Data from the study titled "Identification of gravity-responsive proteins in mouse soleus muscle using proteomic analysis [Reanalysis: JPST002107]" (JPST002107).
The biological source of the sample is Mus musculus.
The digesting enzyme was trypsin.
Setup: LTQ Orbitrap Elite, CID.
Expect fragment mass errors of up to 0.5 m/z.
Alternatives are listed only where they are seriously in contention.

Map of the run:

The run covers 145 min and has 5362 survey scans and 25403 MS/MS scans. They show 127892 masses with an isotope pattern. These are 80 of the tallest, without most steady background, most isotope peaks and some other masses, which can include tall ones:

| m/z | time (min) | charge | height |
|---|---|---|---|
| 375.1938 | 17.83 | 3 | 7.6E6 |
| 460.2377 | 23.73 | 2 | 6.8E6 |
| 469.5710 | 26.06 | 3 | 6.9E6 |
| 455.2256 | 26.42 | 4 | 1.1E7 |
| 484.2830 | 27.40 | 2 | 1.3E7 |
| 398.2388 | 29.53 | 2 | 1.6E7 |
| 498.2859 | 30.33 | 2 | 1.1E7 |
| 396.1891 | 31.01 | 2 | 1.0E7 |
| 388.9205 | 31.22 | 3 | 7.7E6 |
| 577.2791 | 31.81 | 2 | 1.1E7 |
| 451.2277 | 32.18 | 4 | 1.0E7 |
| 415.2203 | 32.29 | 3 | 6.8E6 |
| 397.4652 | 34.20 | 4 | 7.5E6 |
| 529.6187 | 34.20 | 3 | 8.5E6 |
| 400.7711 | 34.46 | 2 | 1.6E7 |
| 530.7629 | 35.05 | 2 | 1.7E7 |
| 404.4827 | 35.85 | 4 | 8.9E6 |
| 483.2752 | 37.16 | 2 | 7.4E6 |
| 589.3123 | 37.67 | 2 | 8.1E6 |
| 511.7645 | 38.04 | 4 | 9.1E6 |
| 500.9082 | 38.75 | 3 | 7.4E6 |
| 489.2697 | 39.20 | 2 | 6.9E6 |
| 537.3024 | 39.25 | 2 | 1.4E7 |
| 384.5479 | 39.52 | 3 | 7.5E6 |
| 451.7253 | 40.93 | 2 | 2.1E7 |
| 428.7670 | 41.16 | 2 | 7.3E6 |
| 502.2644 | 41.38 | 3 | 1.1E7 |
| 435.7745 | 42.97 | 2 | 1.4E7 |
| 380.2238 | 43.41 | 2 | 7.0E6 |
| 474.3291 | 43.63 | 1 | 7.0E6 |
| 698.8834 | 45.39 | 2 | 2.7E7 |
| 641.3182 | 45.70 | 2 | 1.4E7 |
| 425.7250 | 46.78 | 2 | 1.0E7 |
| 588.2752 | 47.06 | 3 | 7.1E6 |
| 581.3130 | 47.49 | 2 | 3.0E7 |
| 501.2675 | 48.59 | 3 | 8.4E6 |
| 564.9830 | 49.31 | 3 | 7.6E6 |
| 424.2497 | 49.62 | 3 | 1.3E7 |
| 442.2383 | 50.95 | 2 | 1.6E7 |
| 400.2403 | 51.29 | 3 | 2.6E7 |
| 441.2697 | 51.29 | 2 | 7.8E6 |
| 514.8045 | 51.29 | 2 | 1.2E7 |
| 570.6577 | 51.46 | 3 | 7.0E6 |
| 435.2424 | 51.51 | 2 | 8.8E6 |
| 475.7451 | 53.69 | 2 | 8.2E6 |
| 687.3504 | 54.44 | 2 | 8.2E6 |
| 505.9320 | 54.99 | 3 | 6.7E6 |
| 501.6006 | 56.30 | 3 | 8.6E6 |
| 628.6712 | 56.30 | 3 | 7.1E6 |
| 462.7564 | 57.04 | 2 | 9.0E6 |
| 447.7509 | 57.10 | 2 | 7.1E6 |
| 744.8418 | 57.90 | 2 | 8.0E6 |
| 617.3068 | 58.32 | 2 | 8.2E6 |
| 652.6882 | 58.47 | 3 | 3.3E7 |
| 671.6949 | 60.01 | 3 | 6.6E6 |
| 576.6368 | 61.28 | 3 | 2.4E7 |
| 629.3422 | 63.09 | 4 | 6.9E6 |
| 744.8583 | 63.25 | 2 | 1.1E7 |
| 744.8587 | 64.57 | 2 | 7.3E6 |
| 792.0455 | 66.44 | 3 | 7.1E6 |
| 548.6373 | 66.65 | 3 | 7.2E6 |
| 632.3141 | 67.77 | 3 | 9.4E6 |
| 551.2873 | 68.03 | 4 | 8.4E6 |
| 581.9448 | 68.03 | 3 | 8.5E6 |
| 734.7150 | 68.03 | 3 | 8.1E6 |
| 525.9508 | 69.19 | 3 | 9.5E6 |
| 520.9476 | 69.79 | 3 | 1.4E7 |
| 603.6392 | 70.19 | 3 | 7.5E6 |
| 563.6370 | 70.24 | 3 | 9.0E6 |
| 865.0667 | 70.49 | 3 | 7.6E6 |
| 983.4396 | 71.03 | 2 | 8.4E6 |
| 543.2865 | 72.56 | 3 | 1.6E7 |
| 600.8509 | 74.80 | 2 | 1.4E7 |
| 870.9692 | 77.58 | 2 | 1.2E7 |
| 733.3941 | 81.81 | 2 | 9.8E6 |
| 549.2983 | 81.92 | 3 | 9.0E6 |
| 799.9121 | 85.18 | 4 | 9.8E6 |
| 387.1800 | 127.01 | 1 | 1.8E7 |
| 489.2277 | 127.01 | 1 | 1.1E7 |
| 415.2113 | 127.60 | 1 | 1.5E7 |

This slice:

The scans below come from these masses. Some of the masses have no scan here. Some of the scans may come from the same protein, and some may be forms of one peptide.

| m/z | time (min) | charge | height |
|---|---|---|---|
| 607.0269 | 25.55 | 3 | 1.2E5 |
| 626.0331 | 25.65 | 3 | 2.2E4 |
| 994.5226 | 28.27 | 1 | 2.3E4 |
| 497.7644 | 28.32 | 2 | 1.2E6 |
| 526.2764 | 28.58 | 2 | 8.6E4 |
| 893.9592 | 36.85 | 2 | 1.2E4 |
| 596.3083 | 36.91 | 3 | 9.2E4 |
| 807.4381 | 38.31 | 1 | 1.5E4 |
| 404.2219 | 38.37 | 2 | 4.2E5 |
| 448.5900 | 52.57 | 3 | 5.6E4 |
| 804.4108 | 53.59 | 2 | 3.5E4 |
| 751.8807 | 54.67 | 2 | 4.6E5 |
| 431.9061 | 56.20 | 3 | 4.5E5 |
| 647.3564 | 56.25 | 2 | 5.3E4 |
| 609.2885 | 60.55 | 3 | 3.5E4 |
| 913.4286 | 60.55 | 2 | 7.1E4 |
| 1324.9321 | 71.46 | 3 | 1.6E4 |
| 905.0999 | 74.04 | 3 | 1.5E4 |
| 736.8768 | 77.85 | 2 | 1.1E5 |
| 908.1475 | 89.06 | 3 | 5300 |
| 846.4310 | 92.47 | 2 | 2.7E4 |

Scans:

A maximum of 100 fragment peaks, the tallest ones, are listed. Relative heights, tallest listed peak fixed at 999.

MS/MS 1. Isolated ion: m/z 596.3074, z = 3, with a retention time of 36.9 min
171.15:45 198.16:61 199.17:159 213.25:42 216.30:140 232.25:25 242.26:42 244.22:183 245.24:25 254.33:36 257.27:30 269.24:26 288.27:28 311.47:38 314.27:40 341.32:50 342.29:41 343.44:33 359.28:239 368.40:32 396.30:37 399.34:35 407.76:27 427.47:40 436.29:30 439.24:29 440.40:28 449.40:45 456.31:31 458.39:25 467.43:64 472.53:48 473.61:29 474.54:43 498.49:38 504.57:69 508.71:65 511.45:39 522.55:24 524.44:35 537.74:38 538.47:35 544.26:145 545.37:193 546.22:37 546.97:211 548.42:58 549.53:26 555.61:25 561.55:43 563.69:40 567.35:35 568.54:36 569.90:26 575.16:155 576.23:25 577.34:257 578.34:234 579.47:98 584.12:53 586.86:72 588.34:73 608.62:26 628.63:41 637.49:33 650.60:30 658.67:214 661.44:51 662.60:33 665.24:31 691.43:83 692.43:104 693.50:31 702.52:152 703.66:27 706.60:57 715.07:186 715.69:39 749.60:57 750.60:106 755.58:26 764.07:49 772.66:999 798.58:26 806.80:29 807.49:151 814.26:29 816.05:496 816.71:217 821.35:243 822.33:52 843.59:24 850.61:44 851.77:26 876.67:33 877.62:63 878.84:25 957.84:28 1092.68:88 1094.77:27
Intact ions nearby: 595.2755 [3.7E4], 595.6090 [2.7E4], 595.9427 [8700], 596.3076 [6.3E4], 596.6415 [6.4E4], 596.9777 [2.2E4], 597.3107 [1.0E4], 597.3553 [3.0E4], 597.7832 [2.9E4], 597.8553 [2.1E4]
Ions assigned: y2+ at 288.27 | y5+ at 588.34 | y6+ at 702.52 | y10++ at 544.26 | y12++ at 658.67 | y14++ at 772.66 | y15++ at 816.05 | b2+ at 244.22 | b8+ at 843.59 | b14++ at 750.60 | a2+ at 216.30 | a5+ at 545.37 | y3+ or b3+ at 359.28 | b13++ or y13++ at 715.07 | y6+ isotope at 703.66
Match: (cam)-VSDLTQAANKNNDALR
Est. probability: 0.85
Source protein: Desmin (Des, P31001)

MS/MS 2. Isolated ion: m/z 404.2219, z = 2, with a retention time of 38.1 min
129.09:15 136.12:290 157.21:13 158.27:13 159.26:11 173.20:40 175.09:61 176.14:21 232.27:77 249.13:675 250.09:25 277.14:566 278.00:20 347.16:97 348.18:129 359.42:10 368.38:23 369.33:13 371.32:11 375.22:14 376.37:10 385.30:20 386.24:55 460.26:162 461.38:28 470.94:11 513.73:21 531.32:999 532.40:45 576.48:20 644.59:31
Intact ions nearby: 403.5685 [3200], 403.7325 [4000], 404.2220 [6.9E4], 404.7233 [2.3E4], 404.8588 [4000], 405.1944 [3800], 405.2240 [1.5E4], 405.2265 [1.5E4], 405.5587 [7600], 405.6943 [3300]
Ions assigned: y1+ at 175.09 | y2+ at 232.27 | y3+ at 347.16 | y4+ at 460.26 | y5+ at 531.32 | b2+ at 277.14 | b3+ at 348.18 | a2+ at 249.13 | y5+ isotope at 532.40
Match: YLALN(deam)GR
Est. probability: 0.99
Source protein: Myotilin (Myot, Q9JIF9)

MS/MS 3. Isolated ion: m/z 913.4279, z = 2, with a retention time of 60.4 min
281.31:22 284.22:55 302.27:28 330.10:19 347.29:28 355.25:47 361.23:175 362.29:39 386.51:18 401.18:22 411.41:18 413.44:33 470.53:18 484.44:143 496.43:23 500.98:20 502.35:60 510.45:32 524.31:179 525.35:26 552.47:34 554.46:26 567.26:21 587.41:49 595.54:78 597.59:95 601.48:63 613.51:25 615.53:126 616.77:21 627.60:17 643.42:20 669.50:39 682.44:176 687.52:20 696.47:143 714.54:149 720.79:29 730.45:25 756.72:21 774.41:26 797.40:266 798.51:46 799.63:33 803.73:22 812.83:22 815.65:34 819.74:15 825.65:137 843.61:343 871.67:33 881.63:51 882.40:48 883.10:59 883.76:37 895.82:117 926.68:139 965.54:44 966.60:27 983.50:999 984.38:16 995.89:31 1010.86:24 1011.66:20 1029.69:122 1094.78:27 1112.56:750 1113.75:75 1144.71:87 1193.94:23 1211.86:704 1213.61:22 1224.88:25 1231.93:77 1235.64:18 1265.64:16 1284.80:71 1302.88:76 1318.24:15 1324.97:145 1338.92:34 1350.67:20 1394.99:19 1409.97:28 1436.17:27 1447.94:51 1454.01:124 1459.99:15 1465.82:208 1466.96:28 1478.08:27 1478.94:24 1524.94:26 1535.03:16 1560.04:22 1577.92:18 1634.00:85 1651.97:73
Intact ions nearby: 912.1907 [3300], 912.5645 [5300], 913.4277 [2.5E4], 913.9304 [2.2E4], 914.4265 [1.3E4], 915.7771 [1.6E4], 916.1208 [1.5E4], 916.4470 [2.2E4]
Ions assigned: y3+ at 361.23 | y4+ at 524.31 | y5+ at 595.54 | y6+ at 682.44 | y7+ at 797.40 | y8+ at 926.68 | y9+ at 983.50 | y10+ at 1112.56 | y11+ at 1211.86 | y12+ at 1324.97 | y13+ at 1454.01 | b3+ at 302.27 | b5+ at 502.35 | b6+ at 615.53 | b7+ at 714.54 | b8+ at 843.61 | b10+ at 1029.69 | b11+ at 1144.71 | b12+ at 1231.93 | b13+ at 1302.88 | b14+ at 1465.82 | b16+ at 1651.97 | y9-H2O+ at 965.54 | y10-H2O+ at 1094.78 | y15-H2O+ at 1577.92 | b3-H2O+ at 284.22 | b4-H2O+ at 355.25 | b5-H2O+ at 484.44 | b7-H2O+ at 696.47 | b8-H2O+ at 825.65 | b12-H2O+ at 1213.61 | b13-H2O+ at 1284.80 | b14-H2O+ at 1447.94 | b16-H2O+ at 1634.00 | a6+ at 587.41 | a8+ at 815.65 | b6-H2O+ or y11-H2O++ at 597.59 | y3+ isotope at 362.29 | y4+ isotope at 525.35 | y7+ isotope at 798.51 | y9+ isotope at 984.38 | y10+ isotope at 1113.75 | b14+ isotope at 1466.96
Match: TEAAEIVEGEDSAYSVR
Est. probability: 0.99
Source protein: Filamin-C (Flnc, Q8VHX6)

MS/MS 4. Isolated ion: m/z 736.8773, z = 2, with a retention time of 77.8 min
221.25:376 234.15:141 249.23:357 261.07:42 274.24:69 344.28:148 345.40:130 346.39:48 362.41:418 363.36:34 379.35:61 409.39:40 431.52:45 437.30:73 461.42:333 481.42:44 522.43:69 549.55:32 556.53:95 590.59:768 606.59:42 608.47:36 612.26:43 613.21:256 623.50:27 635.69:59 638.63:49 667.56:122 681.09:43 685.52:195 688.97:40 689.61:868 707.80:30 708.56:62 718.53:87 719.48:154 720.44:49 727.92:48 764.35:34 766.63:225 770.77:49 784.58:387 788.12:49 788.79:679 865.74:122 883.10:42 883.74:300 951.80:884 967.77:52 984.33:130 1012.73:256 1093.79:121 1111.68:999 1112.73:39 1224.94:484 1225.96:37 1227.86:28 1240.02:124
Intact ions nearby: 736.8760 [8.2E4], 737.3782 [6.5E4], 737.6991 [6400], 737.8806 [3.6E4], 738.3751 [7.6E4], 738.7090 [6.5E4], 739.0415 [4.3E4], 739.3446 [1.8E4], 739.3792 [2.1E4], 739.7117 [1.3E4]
Ions assigned: y2+ at 234.15 | y4+ at 461.42 | y5+ at 590.59 | y6+ at 689.61 | y7+ at 788.79 | y8+ at 951.80 | y9+ at 1111.68 | y9++ at 556.53 | y10+ at 1224.94 | y10++ at 613.21 | b2+ at 249.23 | b4+ at 522.43 | b5+ at 685.52 | b6+ at 784.58 | b7+ at 883.74 | b8+ at 1012.73 | b10+ at 1240.02 | y7-H2O+ at 770.77 | b5-H2O+ at 667.56 | b6-H2O+ at 766.63 | b7-H2O+ at 865.74 | a2+ at 221.25 | b3-H2O+ or y3-H2O+ at 344.28 | y3+ or b3+ at 362.41 | b9-H2O+ or y9-H2O+ at 1093.79 | y9+ isotope at 1112.73 | y10+ isotope at 1225.96
Match: TFLC(cam)YVVEVQSK
Est. probability: 0.99
Source protein: C->U-editing enzyme APOBEC-2 (Apobec2, Q9WV35)

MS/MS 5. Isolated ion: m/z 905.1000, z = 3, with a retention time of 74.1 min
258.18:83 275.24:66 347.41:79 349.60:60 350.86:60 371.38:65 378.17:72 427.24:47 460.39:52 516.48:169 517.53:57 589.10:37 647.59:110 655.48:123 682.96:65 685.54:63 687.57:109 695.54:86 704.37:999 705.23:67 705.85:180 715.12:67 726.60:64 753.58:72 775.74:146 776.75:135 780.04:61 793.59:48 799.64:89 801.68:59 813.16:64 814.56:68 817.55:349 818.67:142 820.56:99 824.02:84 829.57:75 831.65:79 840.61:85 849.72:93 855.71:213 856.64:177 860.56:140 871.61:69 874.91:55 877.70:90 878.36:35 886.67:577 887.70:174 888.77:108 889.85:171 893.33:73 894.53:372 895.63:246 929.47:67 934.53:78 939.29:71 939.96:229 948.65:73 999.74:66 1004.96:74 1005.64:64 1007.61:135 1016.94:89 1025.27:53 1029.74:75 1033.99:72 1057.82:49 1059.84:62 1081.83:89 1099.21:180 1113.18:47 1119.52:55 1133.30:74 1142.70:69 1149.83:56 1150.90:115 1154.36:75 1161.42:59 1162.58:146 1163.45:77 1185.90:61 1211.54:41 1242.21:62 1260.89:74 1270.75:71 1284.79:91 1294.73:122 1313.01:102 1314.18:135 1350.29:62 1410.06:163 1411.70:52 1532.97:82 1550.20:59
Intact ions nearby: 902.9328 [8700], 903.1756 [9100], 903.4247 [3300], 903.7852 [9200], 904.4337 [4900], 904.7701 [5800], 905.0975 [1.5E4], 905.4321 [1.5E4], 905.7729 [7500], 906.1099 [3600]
Ions assigned: y2+ at 275.24 | y4+ at 516.48 | y5+ at 647.59 | y6+ at 704.37 | y7+ at 817.55 | y11+ at 1260.89 | y12++ at 695.54 | b10+ at 1211.54 | b14++ at 849.72 | b17++ at 1005.64 | b18++ at 1033.99 | y2-NH3+ at 258.18 | y3-NH3+ at 371.38 | y7-H2O+ at 799.64 | y8-NH3+ at 871.61 | b16-H2O++ at 939.96 | y4+ isotope at 517.53 | y6+ isotope at 705.23 | y7+ isotope at 818.67
Match: EFEM(ox)SN(deam)LQSKIEDEQALGMQLQK
Est. probability: 0.50
Alternatives: EFEM(ox)SNLQSKIEDEQALGMQLQK at M+1 - 0.20; EFEM(ox)SNLQ(deam)SKIEDEQALGMQLQK - 0.15
Source protein: Myosin-1 (Myh1, Q5SX40) (or a close relative)

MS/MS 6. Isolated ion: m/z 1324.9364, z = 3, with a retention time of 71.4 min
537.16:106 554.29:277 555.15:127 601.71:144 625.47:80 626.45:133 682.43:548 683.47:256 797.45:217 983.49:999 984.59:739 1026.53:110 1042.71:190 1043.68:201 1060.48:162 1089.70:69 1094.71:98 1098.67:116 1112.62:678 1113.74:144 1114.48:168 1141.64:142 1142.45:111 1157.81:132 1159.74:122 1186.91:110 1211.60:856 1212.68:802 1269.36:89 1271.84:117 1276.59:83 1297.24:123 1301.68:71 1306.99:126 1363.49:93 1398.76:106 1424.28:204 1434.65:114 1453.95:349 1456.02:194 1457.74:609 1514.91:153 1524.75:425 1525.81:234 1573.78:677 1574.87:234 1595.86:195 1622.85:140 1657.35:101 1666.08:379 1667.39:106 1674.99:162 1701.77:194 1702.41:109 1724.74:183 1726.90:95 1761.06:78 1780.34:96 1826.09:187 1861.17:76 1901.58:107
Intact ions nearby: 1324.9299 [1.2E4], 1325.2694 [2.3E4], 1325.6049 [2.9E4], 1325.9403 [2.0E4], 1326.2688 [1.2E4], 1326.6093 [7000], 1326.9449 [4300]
Against scan 3, this peptide measures about 2146.95 Da heavier. Shared peaks include that scan's y6+, y7+, y9+, y10+, y11+ and y13+.
Ions assigned: y6+ at 682.43 | y7+ at 797.45 | y9+ at 983.49 | y10+ at 1112.62 | y11+ at 1211.60 | y13+ at 1453.95 | y14+ at 1524.75 | y15+ at 1595.86 | y16+ at 1724.74 | y22++ at 1141.64 | y29++ at 1514.91 | y32++ at 1666.08 | y33++ at 1701.77 | b10+ at 1060.48 | b13+ at 1363.49 | b5-H2O+ at 554.29 | b15-NH3+ at 1573.78 | b5-H2O+ isotope at 555.15 | y6+ isotope at 683.47 | y9+ isotope at 984.59 | y10+ isotope at 1113.74 | y11+ isotope at 1212.68 | y14+ isotope at 1525.81 | b15-NH3+ isotope at 1574.87
Match: QQEGEASSQDMTAQVTSPSGKTEAAEIVEGEDSAYSVR
Est. probability: 0.90
Source protein: Filamin-C (Flnc, Q8VHX6)

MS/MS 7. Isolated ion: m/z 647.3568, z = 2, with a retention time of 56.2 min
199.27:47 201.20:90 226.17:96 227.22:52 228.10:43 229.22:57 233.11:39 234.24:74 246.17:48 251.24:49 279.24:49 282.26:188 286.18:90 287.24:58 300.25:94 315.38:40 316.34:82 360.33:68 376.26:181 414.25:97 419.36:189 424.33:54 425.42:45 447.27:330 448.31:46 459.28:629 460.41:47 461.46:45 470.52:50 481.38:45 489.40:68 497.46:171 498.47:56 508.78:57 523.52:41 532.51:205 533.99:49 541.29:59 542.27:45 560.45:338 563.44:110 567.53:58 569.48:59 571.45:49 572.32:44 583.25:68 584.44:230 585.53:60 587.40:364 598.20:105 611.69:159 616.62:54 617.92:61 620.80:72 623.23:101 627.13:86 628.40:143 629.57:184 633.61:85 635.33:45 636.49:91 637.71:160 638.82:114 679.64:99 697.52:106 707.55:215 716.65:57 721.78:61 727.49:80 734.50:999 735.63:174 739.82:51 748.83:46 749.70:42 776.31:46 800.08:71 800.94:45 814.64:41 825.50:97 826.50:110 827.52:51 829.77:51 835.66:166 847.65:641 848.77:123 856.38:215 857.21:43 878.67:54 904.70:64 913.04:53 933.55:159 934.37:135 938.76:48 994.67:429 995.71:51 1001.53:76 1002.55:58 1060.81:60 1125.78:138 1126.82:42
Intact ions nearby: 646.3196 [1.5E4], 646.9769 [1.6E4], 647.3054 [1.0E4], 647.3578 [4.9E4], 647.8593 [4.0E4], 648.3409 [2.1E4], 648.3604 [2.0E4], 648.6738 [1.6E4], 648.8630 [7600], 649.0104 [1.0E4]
Ions assigned: y2+ at 234.24 | y4+ at 459.28 | y5+ at 587.40 | y6+ at 734.50 | y7+ at 847.65 | y8+ at 994.67 | y9+ at 1125.78 | y9++ at 563.44 | b3+ at 300.25 | b4+ at 447.27 | b5+ at 560.45 | b6+ at 707.55 | b7+ at 835.66 | b9+ at 1060.81 | y5-H2O+ at 569.48 | b3-H2O+ at 282.26 | a4+ at 419.36 | b4+ isotope at 448.31 | y4+ isotope at 460.41 | y6+ isotope at 735.63 | y7+ isotope at 848.77 | y8+ isotope at 995.71 | y9+ isotope at 1126.82
Match: APMFIFKPQSK
Est. probability: 0.99
Source protein: Myotilin (Myot, Q9JIF9)

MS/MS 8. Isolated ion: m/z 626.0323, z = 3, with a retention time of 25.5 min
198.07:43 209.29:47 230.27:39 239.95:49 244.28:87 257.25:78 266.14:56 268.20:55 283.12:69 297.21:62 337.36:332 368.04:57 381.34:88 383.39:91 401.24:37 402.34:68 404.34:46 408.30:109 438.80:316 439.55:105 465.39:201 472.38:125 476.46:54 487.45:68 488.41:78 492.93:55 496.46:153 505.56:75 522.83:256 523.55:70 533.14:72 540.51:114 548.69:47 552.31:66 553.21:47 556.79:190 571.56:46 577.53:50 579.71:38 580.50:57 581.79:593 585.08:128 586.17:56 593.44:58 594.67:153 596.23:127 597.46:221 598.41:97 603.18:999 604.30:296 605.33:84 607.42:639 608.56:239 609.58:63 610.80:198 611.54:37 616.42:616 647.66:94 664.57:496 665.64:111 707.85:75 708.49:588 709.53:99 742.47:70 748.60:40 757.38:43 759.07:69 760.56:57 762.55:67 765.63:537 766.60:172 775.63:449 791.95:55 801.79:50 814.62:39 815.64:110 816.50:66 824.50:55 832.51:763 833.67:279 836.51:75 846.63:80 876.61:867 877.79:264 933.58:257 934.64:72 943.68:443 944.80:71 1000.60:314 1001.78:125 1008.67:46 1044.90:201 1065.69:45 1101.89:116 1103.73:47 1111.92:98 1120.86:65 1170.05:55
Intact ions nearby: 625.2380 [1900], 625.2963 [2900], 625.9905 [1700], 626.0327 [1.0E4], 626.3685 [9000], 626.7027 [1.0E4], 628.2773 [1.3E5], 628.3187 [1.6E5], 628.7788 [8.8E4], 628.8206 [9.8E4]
Ions assigned: y2+ at 244.28 | y6+ at 611.54 | y7+ at 708.49 | y9+ at 876.61 | y9++ at 438.80 | y11++ at 522.83 | b5+ at 496.46 | b7+ at 664.57 | b8++ at 381.34 | b9+ at 832.51 | b10++ at 465.39 | b11+ at 1000.60 | b13++ at 585.08 | b4-NH3+ at 408.30 | y5+ or b12-H2O++ at 540.51 | b7+ isotope at 665.64 | y7+ isotope at 709.53 | b9+ isotope at 833.67 | y9+ isotope at 877.79 | b11+ isotope at 1001.78
Match: K(cam)PAAAPAPAPAPAPAPAKPK
Est. probability: 0.40
Source protein: Myosin light chain 1/3, skeletal muscle isoform (Myl1, P05977), if the peptide is right

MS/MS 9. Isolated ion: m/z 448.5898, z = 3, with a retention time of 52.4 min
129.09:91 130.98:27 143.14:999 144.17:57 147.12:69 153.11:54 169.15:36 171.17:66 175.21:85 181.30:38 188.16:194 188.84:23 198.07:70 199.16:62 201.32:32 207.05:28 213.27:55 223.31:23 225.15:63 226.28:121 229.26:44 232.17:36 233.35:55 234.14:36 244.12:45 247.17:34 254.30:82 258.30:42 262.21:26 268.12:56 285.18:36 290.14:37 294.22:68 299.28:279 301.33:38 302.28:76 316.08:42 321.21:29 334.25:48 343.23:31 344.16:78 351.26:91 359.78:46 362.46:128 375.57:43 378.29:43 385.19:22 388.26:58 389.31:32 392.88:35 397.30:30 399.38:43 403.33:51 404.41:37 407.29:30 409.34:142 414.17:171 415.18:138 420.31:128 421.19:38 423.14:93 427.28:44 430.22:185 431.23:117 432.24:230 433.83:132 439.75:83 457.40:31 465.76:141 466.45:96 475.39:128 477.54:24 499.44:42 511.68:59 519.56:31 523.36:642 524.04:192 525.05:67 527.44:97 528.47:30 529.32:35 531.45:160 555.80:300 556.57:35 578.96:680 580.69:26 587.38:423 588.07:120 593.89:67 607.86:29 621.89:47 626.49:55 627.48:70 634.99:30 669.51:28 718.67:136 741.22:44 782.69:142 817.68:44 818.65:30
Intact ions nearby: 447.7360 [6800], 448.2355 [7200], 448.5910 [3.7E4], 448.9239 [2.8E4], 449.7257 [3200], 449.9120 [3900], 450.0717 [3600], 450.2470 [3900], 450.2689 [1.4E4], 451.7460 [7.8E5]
Ions assigned: y4+ at 475.39 | y6+ at 718.67 | y7+ at 817.68 | y7++ at 409.34 | y8++ at 465.76 | y9++ at 523.36 | y10++ at 587.38 | b1+ at 171.17 | b2+ at 299.28 | b3+ at 414.17 | b4+ at 527.44 | b5+ at 626.49 | b9++ at 555.80 | a1+ at 143.14 | y3+ or b6-H2O++ at 362.46 | b4+ isotope at 528.47 | y7+ isotope at 818.65
Match: (cam)-LQDLVDKLQSK
Est. probability: 0.90
Source protein: Myosin-1 (Myh1, Q5SX40)

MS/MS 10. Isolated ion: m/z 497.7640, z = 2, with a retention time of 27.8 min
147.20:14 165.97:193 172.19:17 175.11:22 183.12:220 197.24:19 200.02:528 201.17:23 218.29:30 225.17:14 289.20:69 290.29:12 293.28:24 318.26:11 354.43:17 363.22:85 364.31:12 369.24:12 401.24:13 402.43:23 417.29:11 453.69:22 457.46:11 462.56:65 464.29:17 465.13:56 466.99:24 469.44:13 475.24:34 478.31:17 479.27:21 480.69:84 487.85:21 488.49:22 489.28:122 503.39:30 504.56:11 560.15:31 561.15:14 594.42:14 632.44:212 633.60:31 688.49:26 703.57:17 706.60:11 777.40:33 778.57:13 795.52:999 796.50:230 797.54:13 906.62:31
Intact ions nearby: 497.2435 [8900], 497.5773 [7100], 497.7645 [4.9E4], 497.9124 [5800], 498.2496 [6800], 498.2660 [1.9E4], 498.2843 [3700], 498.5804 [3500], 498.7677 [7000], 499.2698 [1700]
Ions assigned: y1+ at 147.20 | y2+ at 218.29 | y3+ at 289.20 | y4+ at 402.43 | y5+ at 503.39 | y6+ at 632.44 | y7+ at 795.52 | y8++ at 462.56 | b2+ at 200.02 | b3+ at 363.22 | b7+ at 777.40 | y8-NH3+ at 906.62 | b2-NH3+ at 183.12 | b4-NH3+ at 475.24 | b6-H2O+ at 688.49 | b3+ isotope at 364.31 | y5+ isotope at 504.56 | y6+ isotope at 633.60 | b7+ isotope at 778.57 | y7+ isotope at 796.50
Match: AQYETIAAK
Est. probability: 0.99
Source protein: Desmin (Des, P31001)

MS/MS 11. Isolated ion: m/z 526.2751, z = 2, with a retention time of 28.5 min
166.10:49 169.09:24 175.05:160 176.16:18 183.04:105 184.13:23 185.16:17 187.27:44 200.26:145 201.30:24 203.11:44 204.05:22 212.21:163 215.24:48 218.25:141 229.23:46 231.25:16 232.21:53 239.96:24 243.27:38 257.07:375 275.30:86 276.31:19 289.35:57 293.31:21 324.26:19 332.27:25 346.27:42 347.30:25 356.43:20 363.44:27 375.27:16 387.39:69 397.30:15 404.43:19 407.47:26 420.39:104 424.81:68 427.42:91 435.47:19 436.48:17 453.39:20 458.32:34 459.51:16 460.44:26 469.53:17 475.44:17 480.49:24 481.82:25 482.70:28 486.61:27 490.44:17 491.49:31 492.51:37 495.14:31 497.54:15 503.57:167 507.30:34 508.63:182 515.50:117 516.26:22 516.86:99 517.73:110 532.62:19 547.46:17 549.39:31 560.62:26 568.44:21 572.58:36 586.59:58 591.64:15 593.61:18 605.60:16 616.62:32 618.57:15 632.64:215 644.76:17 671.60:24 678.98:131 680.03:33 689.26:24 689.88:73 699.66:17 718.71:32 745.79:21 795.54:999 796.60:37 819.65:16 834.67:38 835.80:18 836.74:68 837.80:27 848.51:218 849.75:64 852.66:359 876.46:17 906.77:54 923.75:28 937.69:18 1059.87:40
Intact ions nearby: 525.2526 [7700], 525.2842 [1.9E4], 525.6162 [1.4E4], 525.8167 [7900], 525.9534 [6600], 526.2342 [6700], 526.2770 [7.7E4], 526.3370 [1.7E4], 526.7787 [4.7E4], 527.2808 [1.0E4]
Ions assigned: no ion series assigned
Match: no peptide assigned

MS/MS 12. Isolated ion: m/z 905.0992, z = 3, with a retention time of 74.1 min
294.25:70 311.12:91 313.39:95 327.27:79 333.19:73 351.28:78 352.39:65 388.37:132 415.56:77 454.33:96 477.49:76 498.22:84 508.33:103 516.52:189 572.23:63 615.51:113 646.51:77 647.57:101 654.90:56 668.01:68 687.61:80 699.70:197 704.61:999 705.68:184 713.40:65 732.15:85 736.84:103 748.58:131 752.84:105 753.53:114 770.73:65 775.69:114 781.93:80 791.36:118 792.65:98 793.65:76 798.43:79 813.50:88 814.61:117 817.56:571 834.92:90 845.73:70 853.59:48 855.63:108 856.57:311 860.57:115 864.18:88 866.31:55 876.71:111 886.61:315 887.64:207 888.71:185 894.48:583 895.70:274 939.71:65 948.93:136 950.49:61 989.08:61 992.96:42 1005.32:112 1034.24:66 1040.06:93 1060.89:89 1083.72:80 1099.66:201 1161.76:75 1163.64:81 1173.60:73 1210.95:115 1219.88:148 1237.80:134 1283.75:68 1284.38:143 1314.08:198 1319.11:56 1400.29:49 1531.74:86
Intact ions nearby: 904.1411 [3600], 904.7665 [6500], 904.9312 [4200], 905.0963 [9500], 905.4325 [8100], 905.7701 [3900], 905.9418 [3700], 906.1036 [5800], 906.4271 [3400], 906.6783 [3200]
Ions assigned: y4+ at 516.52 | y5+ at 647.57 | y6+ at 704.61 | y7+ at 817.56 | y21+++ at 813.50 | b9+ at 1083.72 | b16++ at 948.93 | b18++ at 1034.24 | b19++ at 1099.66 | b20++ at 1163.64 | y22-H2O++ at 1283.75 | y3+ or b3-H2O+ at 388.37 | y6+ isotope at 705.68
Match: EFEM(ox)SN(deam)LQSKIEDEQALGMQLQK
Est. probability: 0.45
Alternatives: EFEM(ox)SNLQSKIEDEQ(deam)ALGMQLQK - 0.20; EFEM(ox)SNLQ(deam)SKIEDEQALGMQLQK - 0.15
The site of the modification is ambiguous.
Source protein: Myosin-1 (Myh1, Q5SX40) (or a close relative)

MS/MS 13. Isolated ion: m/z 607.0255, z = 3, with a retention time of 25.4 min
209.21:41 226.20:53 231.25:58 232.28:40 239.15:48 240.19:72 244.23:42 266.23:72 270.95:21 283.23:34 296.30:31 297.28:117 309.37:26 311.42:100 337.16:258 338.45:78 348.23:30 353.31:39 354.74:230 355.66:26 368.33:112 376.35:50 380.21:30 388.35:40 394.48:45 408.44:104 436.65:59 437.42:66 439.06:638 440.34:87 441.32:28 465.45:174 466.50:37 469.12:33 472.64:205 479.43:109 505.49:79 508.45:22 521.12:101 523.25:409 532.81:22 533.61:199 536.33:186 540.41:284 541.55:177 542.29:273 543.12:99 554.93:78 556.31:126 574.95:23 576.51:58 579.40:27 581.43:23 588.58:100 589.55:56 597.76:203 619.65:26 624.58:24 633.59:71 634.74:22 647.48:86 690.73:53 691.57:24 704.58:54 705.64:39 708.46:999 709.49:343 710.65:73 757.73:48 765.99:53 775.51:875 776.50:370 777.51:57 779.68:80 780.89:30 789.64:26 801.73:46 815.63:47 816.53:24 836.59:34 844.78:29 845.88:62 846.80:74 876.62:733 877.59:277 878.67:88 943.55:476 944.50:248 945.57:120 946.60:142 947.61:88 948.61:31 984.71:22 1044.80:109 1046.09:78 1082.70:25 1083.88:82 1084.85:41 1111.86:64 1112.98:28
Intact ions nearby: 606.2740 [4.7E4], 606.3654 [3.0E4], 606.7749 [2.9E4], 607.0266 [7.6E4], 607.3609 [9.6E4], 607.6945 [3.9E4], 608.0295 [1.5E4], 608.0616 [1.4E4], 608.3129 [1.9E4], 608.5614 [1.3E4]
Ions assigned: y2+ at 244.23 | y5+ at 540.41 | y7+ at 708.46 | y7++ at 354.74 | y9+ at 876.62 | y9++ at 439.06 | y11+ at 1044.80 | y11++ at 523.25 | b3+ at 297.28 | b4+ at 368.33 | b6+ at 536.33 | b8+ at 704.58 | b9+ at 775.51 | b11+ at 943.55 | b11++ at 472.64 | b12++ at 521.12 | b13++ at 556.31 | b2-NH3+ at 209.21 | b18-H2O++ or y8+ at 779.68 | y7+ isotope at 709.49 | b9+ isotope at 776.50 | y9+ isotope at 877.59 | b11+ isotope at 944.50
Match: KPAAAPAPAPAPAPAPAKPK
Est. probability: 0.99
Source protein: Myosin light chain 1/3, skeletal muscle isoform (Myl1, P05977)

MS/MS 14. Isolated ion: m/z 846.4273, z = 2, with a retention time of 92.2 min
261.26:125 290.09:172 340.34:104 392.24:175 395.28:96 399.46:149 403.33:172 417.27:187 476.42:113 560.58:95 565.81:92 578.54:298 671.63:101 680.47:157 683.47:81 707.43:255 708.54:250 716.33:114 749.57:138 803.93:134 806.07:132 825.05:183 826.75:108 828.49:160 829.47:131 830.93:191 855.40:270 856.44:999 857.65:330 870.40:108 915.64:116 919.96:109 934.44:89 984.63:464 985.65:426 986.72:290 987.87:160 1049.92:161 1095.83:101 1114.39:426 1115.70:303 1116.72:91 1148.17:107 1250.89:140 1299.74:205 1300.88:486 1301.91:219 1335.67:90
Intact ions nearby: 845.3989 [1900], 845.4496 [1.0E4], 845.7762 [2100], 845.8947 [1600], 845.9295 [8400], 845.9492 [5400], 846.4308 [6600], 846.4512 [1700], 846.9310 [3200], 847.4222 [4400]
Ions assigned: y8+ at 856.44 | y9+ at 985.65 | y10+ at 1114.39 | y11+ at 1300.88 | b2+ at 261.26 | b3+ at 392.24 | b4+ at 578.54 | b5+ at 707.43 | b7-H2O+ at 915.64 | y9+ isotope at 986.72 | y11+ isotope at 1301.91
Match: LFMWEEPEVQ(deam)AALK
Est. probability: 0.30
Source protein: C->U-editing enzyme APOBEC-2 (Apobec2, Q9WV35), if the peptide is right

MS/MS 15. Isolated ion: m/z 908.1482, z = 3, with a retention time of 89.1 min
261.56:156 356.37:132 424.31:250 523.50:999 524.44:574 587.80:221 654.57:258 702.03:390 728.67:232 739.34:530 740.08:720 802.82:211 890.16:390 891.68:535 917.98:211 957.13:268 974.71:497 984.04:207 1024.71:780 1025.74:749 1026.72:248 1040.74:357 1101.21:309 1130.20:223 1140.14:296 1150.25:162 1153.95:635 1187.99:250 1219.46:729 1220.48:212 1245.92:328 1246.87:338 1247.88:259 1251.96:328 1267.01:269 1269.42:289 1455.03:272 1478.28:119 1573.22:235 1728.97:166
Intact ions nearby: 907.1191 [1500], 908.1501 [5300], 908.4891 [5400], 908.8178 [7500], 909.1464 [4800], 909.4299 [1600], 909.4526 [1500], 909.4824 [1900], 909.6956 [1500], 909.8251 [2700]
Ions assigned: y2+ at 261.56 | y3+ at 424.31 | y4+ at 523.50 | y6+ at 739.34 | y9+ at 1024.71 | y11+ at 1251.96 | y16++ at 917.98 | y23++ at 1269.42 | b12+ at 1245.92 | b22++ at 1150.25 | y8-H2O+ at 891.68 | b14-NH3+ at 1455.03 | a4+ at 356.37
Match: (cam)-GATPYGGVKLEDLIVKDGLTDVYNK
Est. probability: 0.30
Alternatives: GATPYGGVK(cam)LEDLIVKDGLTDVYNK - 0.05
The site of the modification is ambiguous.
Source protein: Acetyl-CoA acetyltransferase, mitochondrial (Acat1, Q8QZT1), if the peptide is right

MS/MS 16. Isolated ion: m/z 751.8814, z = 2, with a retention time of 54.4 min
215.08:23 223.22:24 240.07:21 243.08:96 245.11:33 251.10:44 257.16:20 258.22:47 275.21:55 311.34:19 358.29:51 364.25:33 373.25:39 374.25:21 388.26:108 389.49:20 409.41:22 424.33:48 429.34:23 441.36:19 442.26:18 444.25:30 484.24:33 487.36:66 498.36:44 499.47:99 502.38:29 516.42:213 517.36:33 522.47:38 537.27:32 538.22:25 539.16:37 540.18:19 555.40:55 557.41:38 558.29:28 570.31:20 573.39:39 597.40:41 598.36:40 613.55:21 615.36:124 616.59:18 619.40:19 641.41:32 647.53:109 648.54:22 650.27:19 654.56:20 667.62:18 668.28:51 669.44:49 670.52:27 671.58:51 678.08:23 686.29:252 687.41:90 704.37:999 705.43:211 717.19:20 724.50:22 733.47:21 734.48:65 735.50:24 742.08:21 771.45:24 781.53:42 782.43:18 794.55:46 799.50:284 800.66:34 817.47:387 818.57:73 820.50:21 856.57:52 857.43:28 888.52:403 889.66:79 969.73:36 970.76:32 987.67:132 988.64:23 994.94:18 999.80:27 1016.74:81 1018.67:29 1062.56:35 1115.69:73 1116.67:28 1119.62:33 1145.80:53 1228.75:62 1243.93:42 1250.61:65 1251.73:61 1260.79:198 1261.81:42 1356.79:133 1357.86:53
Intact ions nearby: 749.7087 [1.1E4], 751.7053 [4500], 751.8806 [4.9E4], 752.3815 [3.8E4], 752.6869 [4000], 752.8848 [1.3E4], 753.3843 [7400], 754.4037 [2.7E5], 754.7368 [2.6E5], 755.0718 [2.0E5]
Ions assigned: y2+ at 275.21 | y3+ at 388.26 | y4+ at 516.42 | y5+ at 647.53 | y6+ at 704.37 | y7+ at 817.47 | y8+ at 888.52 | y9+ at 1016.74 | y10+ at 1145.80 | y11+ at 1260.79 | b2+ at 243.08 | b3+ at 358.29 | b4+ at 487.36 | b5+ at 615.36 | b6+ at 686.29 | b7+ at 799.50 | b8+ at 856.57 | b9+ at 987.67 | b10+ at 1115.69 | b11+ at 1228.75 | b12+ at 1356.79 | y2-NH3+ at 258.22 | y4-NH3+ at 499.47 | b5-H2O+ at 597.40 | b7-H2O+ at 781.53 | y4+ isotope at 517.36 | y5+ isotope at 648.54 | b6+ isotope at 687.41 | y6+ isotope at 705.43 | y7+ isotope at 818.57 | b8+ isotope at 857.43 | y8+ isotope at 889.66 | b9+ isotope at 988.64 | b10+ isotope at 1116.67 | y11+ isotope at 1261.81 | b12+ isotope at 1357.86
Match: IEDEQALGMQLQK
Est. probability: 0.99
Source protein: Myosin-1 (Myh1, Q5SX40) (or a close relative)

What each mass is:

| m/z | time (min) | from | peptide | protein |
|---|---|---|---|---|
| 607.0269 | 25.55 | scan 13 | KPAAAPAPAPAPAPAPAKPK | Myl1 |
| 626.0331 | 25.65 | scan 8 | K(cam)PAAAPAPAPAPAPAPAKPK (only a guess) | Myl1, if the peptide is right |
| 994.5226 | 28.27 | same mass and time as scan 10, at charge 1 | AQYETIAAK | Des |
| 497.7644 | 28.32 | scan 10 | AQYETIAAK | Des |
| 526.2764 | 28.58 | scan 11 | unknown | - |
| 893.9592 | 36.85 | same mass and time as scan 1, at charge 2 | (cam)-VSDLTQAANKNNDALR | Des |
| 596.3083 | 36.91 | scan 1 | (cam)-VSDLTQAANKNNDALR | Des |
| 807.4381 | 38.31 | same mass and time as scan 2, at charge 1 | YLALN(deam)GR | Myot |
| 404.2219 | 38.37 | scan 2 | YLALN(deam)GR | Myot |
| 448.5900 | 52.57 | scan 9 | (cam)-LQDLVDKLQSK | Myh1 |
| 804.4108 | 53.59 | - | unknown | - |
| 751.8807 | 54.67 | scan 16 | IEDEQALGMQLQK | Myh1 (or a close relative) |
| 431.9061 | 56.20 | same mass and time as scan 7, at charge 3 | APMFIFKPQSK | Myot |
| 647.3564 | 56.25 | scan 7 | APMFIFKPQSK | Myot |
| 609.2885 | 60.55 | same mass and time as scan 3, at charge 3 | TEAAEIVEGEDSAYSVR | Flnc |
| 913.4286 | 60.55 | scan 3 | TEAAEIVEGEDSAYSVR | Flnc |
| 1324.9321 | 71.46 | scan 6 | QQEGEASSQDMTAQVTSPSGKTEAAEIVEGEDSAYSVR | Flnc |
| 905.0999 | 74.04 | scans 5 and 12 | EFEM(ox)SN(deam)LQSKIEDEQALGMQLQK (modification uncertain) | Myh1 (or a close relative) |
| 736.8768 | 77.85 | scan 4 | TFLC(cam)YVVEVQSK | Apobec2 |
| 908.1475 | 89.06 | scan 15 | (cam)-GATPYGGVKLEDLIVKDGLTDVYNK (only a guess) | Acat1, if the peptide is right |
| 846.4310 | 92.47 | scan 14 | LFMWEEPEVQ(deam)AALK (only a guess) | Apobec2, if the peptide is right |

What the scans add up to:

- Scans 1 and 10: 2 peptides of Desmin (Des, P31001). These scans cover residues 278-286 and 299-314 of its 469 residues.
- Scans 2 and 7: 2 peptides of Myotilin (Myot, Q9JIF9). These scans cover residues 346-356 and 461-467 of its 496 residues.
- Scans 3 and 6: 2 peptides of Filamin-C (Flnc, Q8VHX6). These scans cover residues 2241-2278 of its 2726 residues.
- Scans 5, 9, 12 and 16: 3 peptides of Myosin-1 (Myh1, Q5SX40). These scans cover residues 1091-1113 and 1871-1881 of its 1942 residues. 2 of the peptides could also come from a close relative.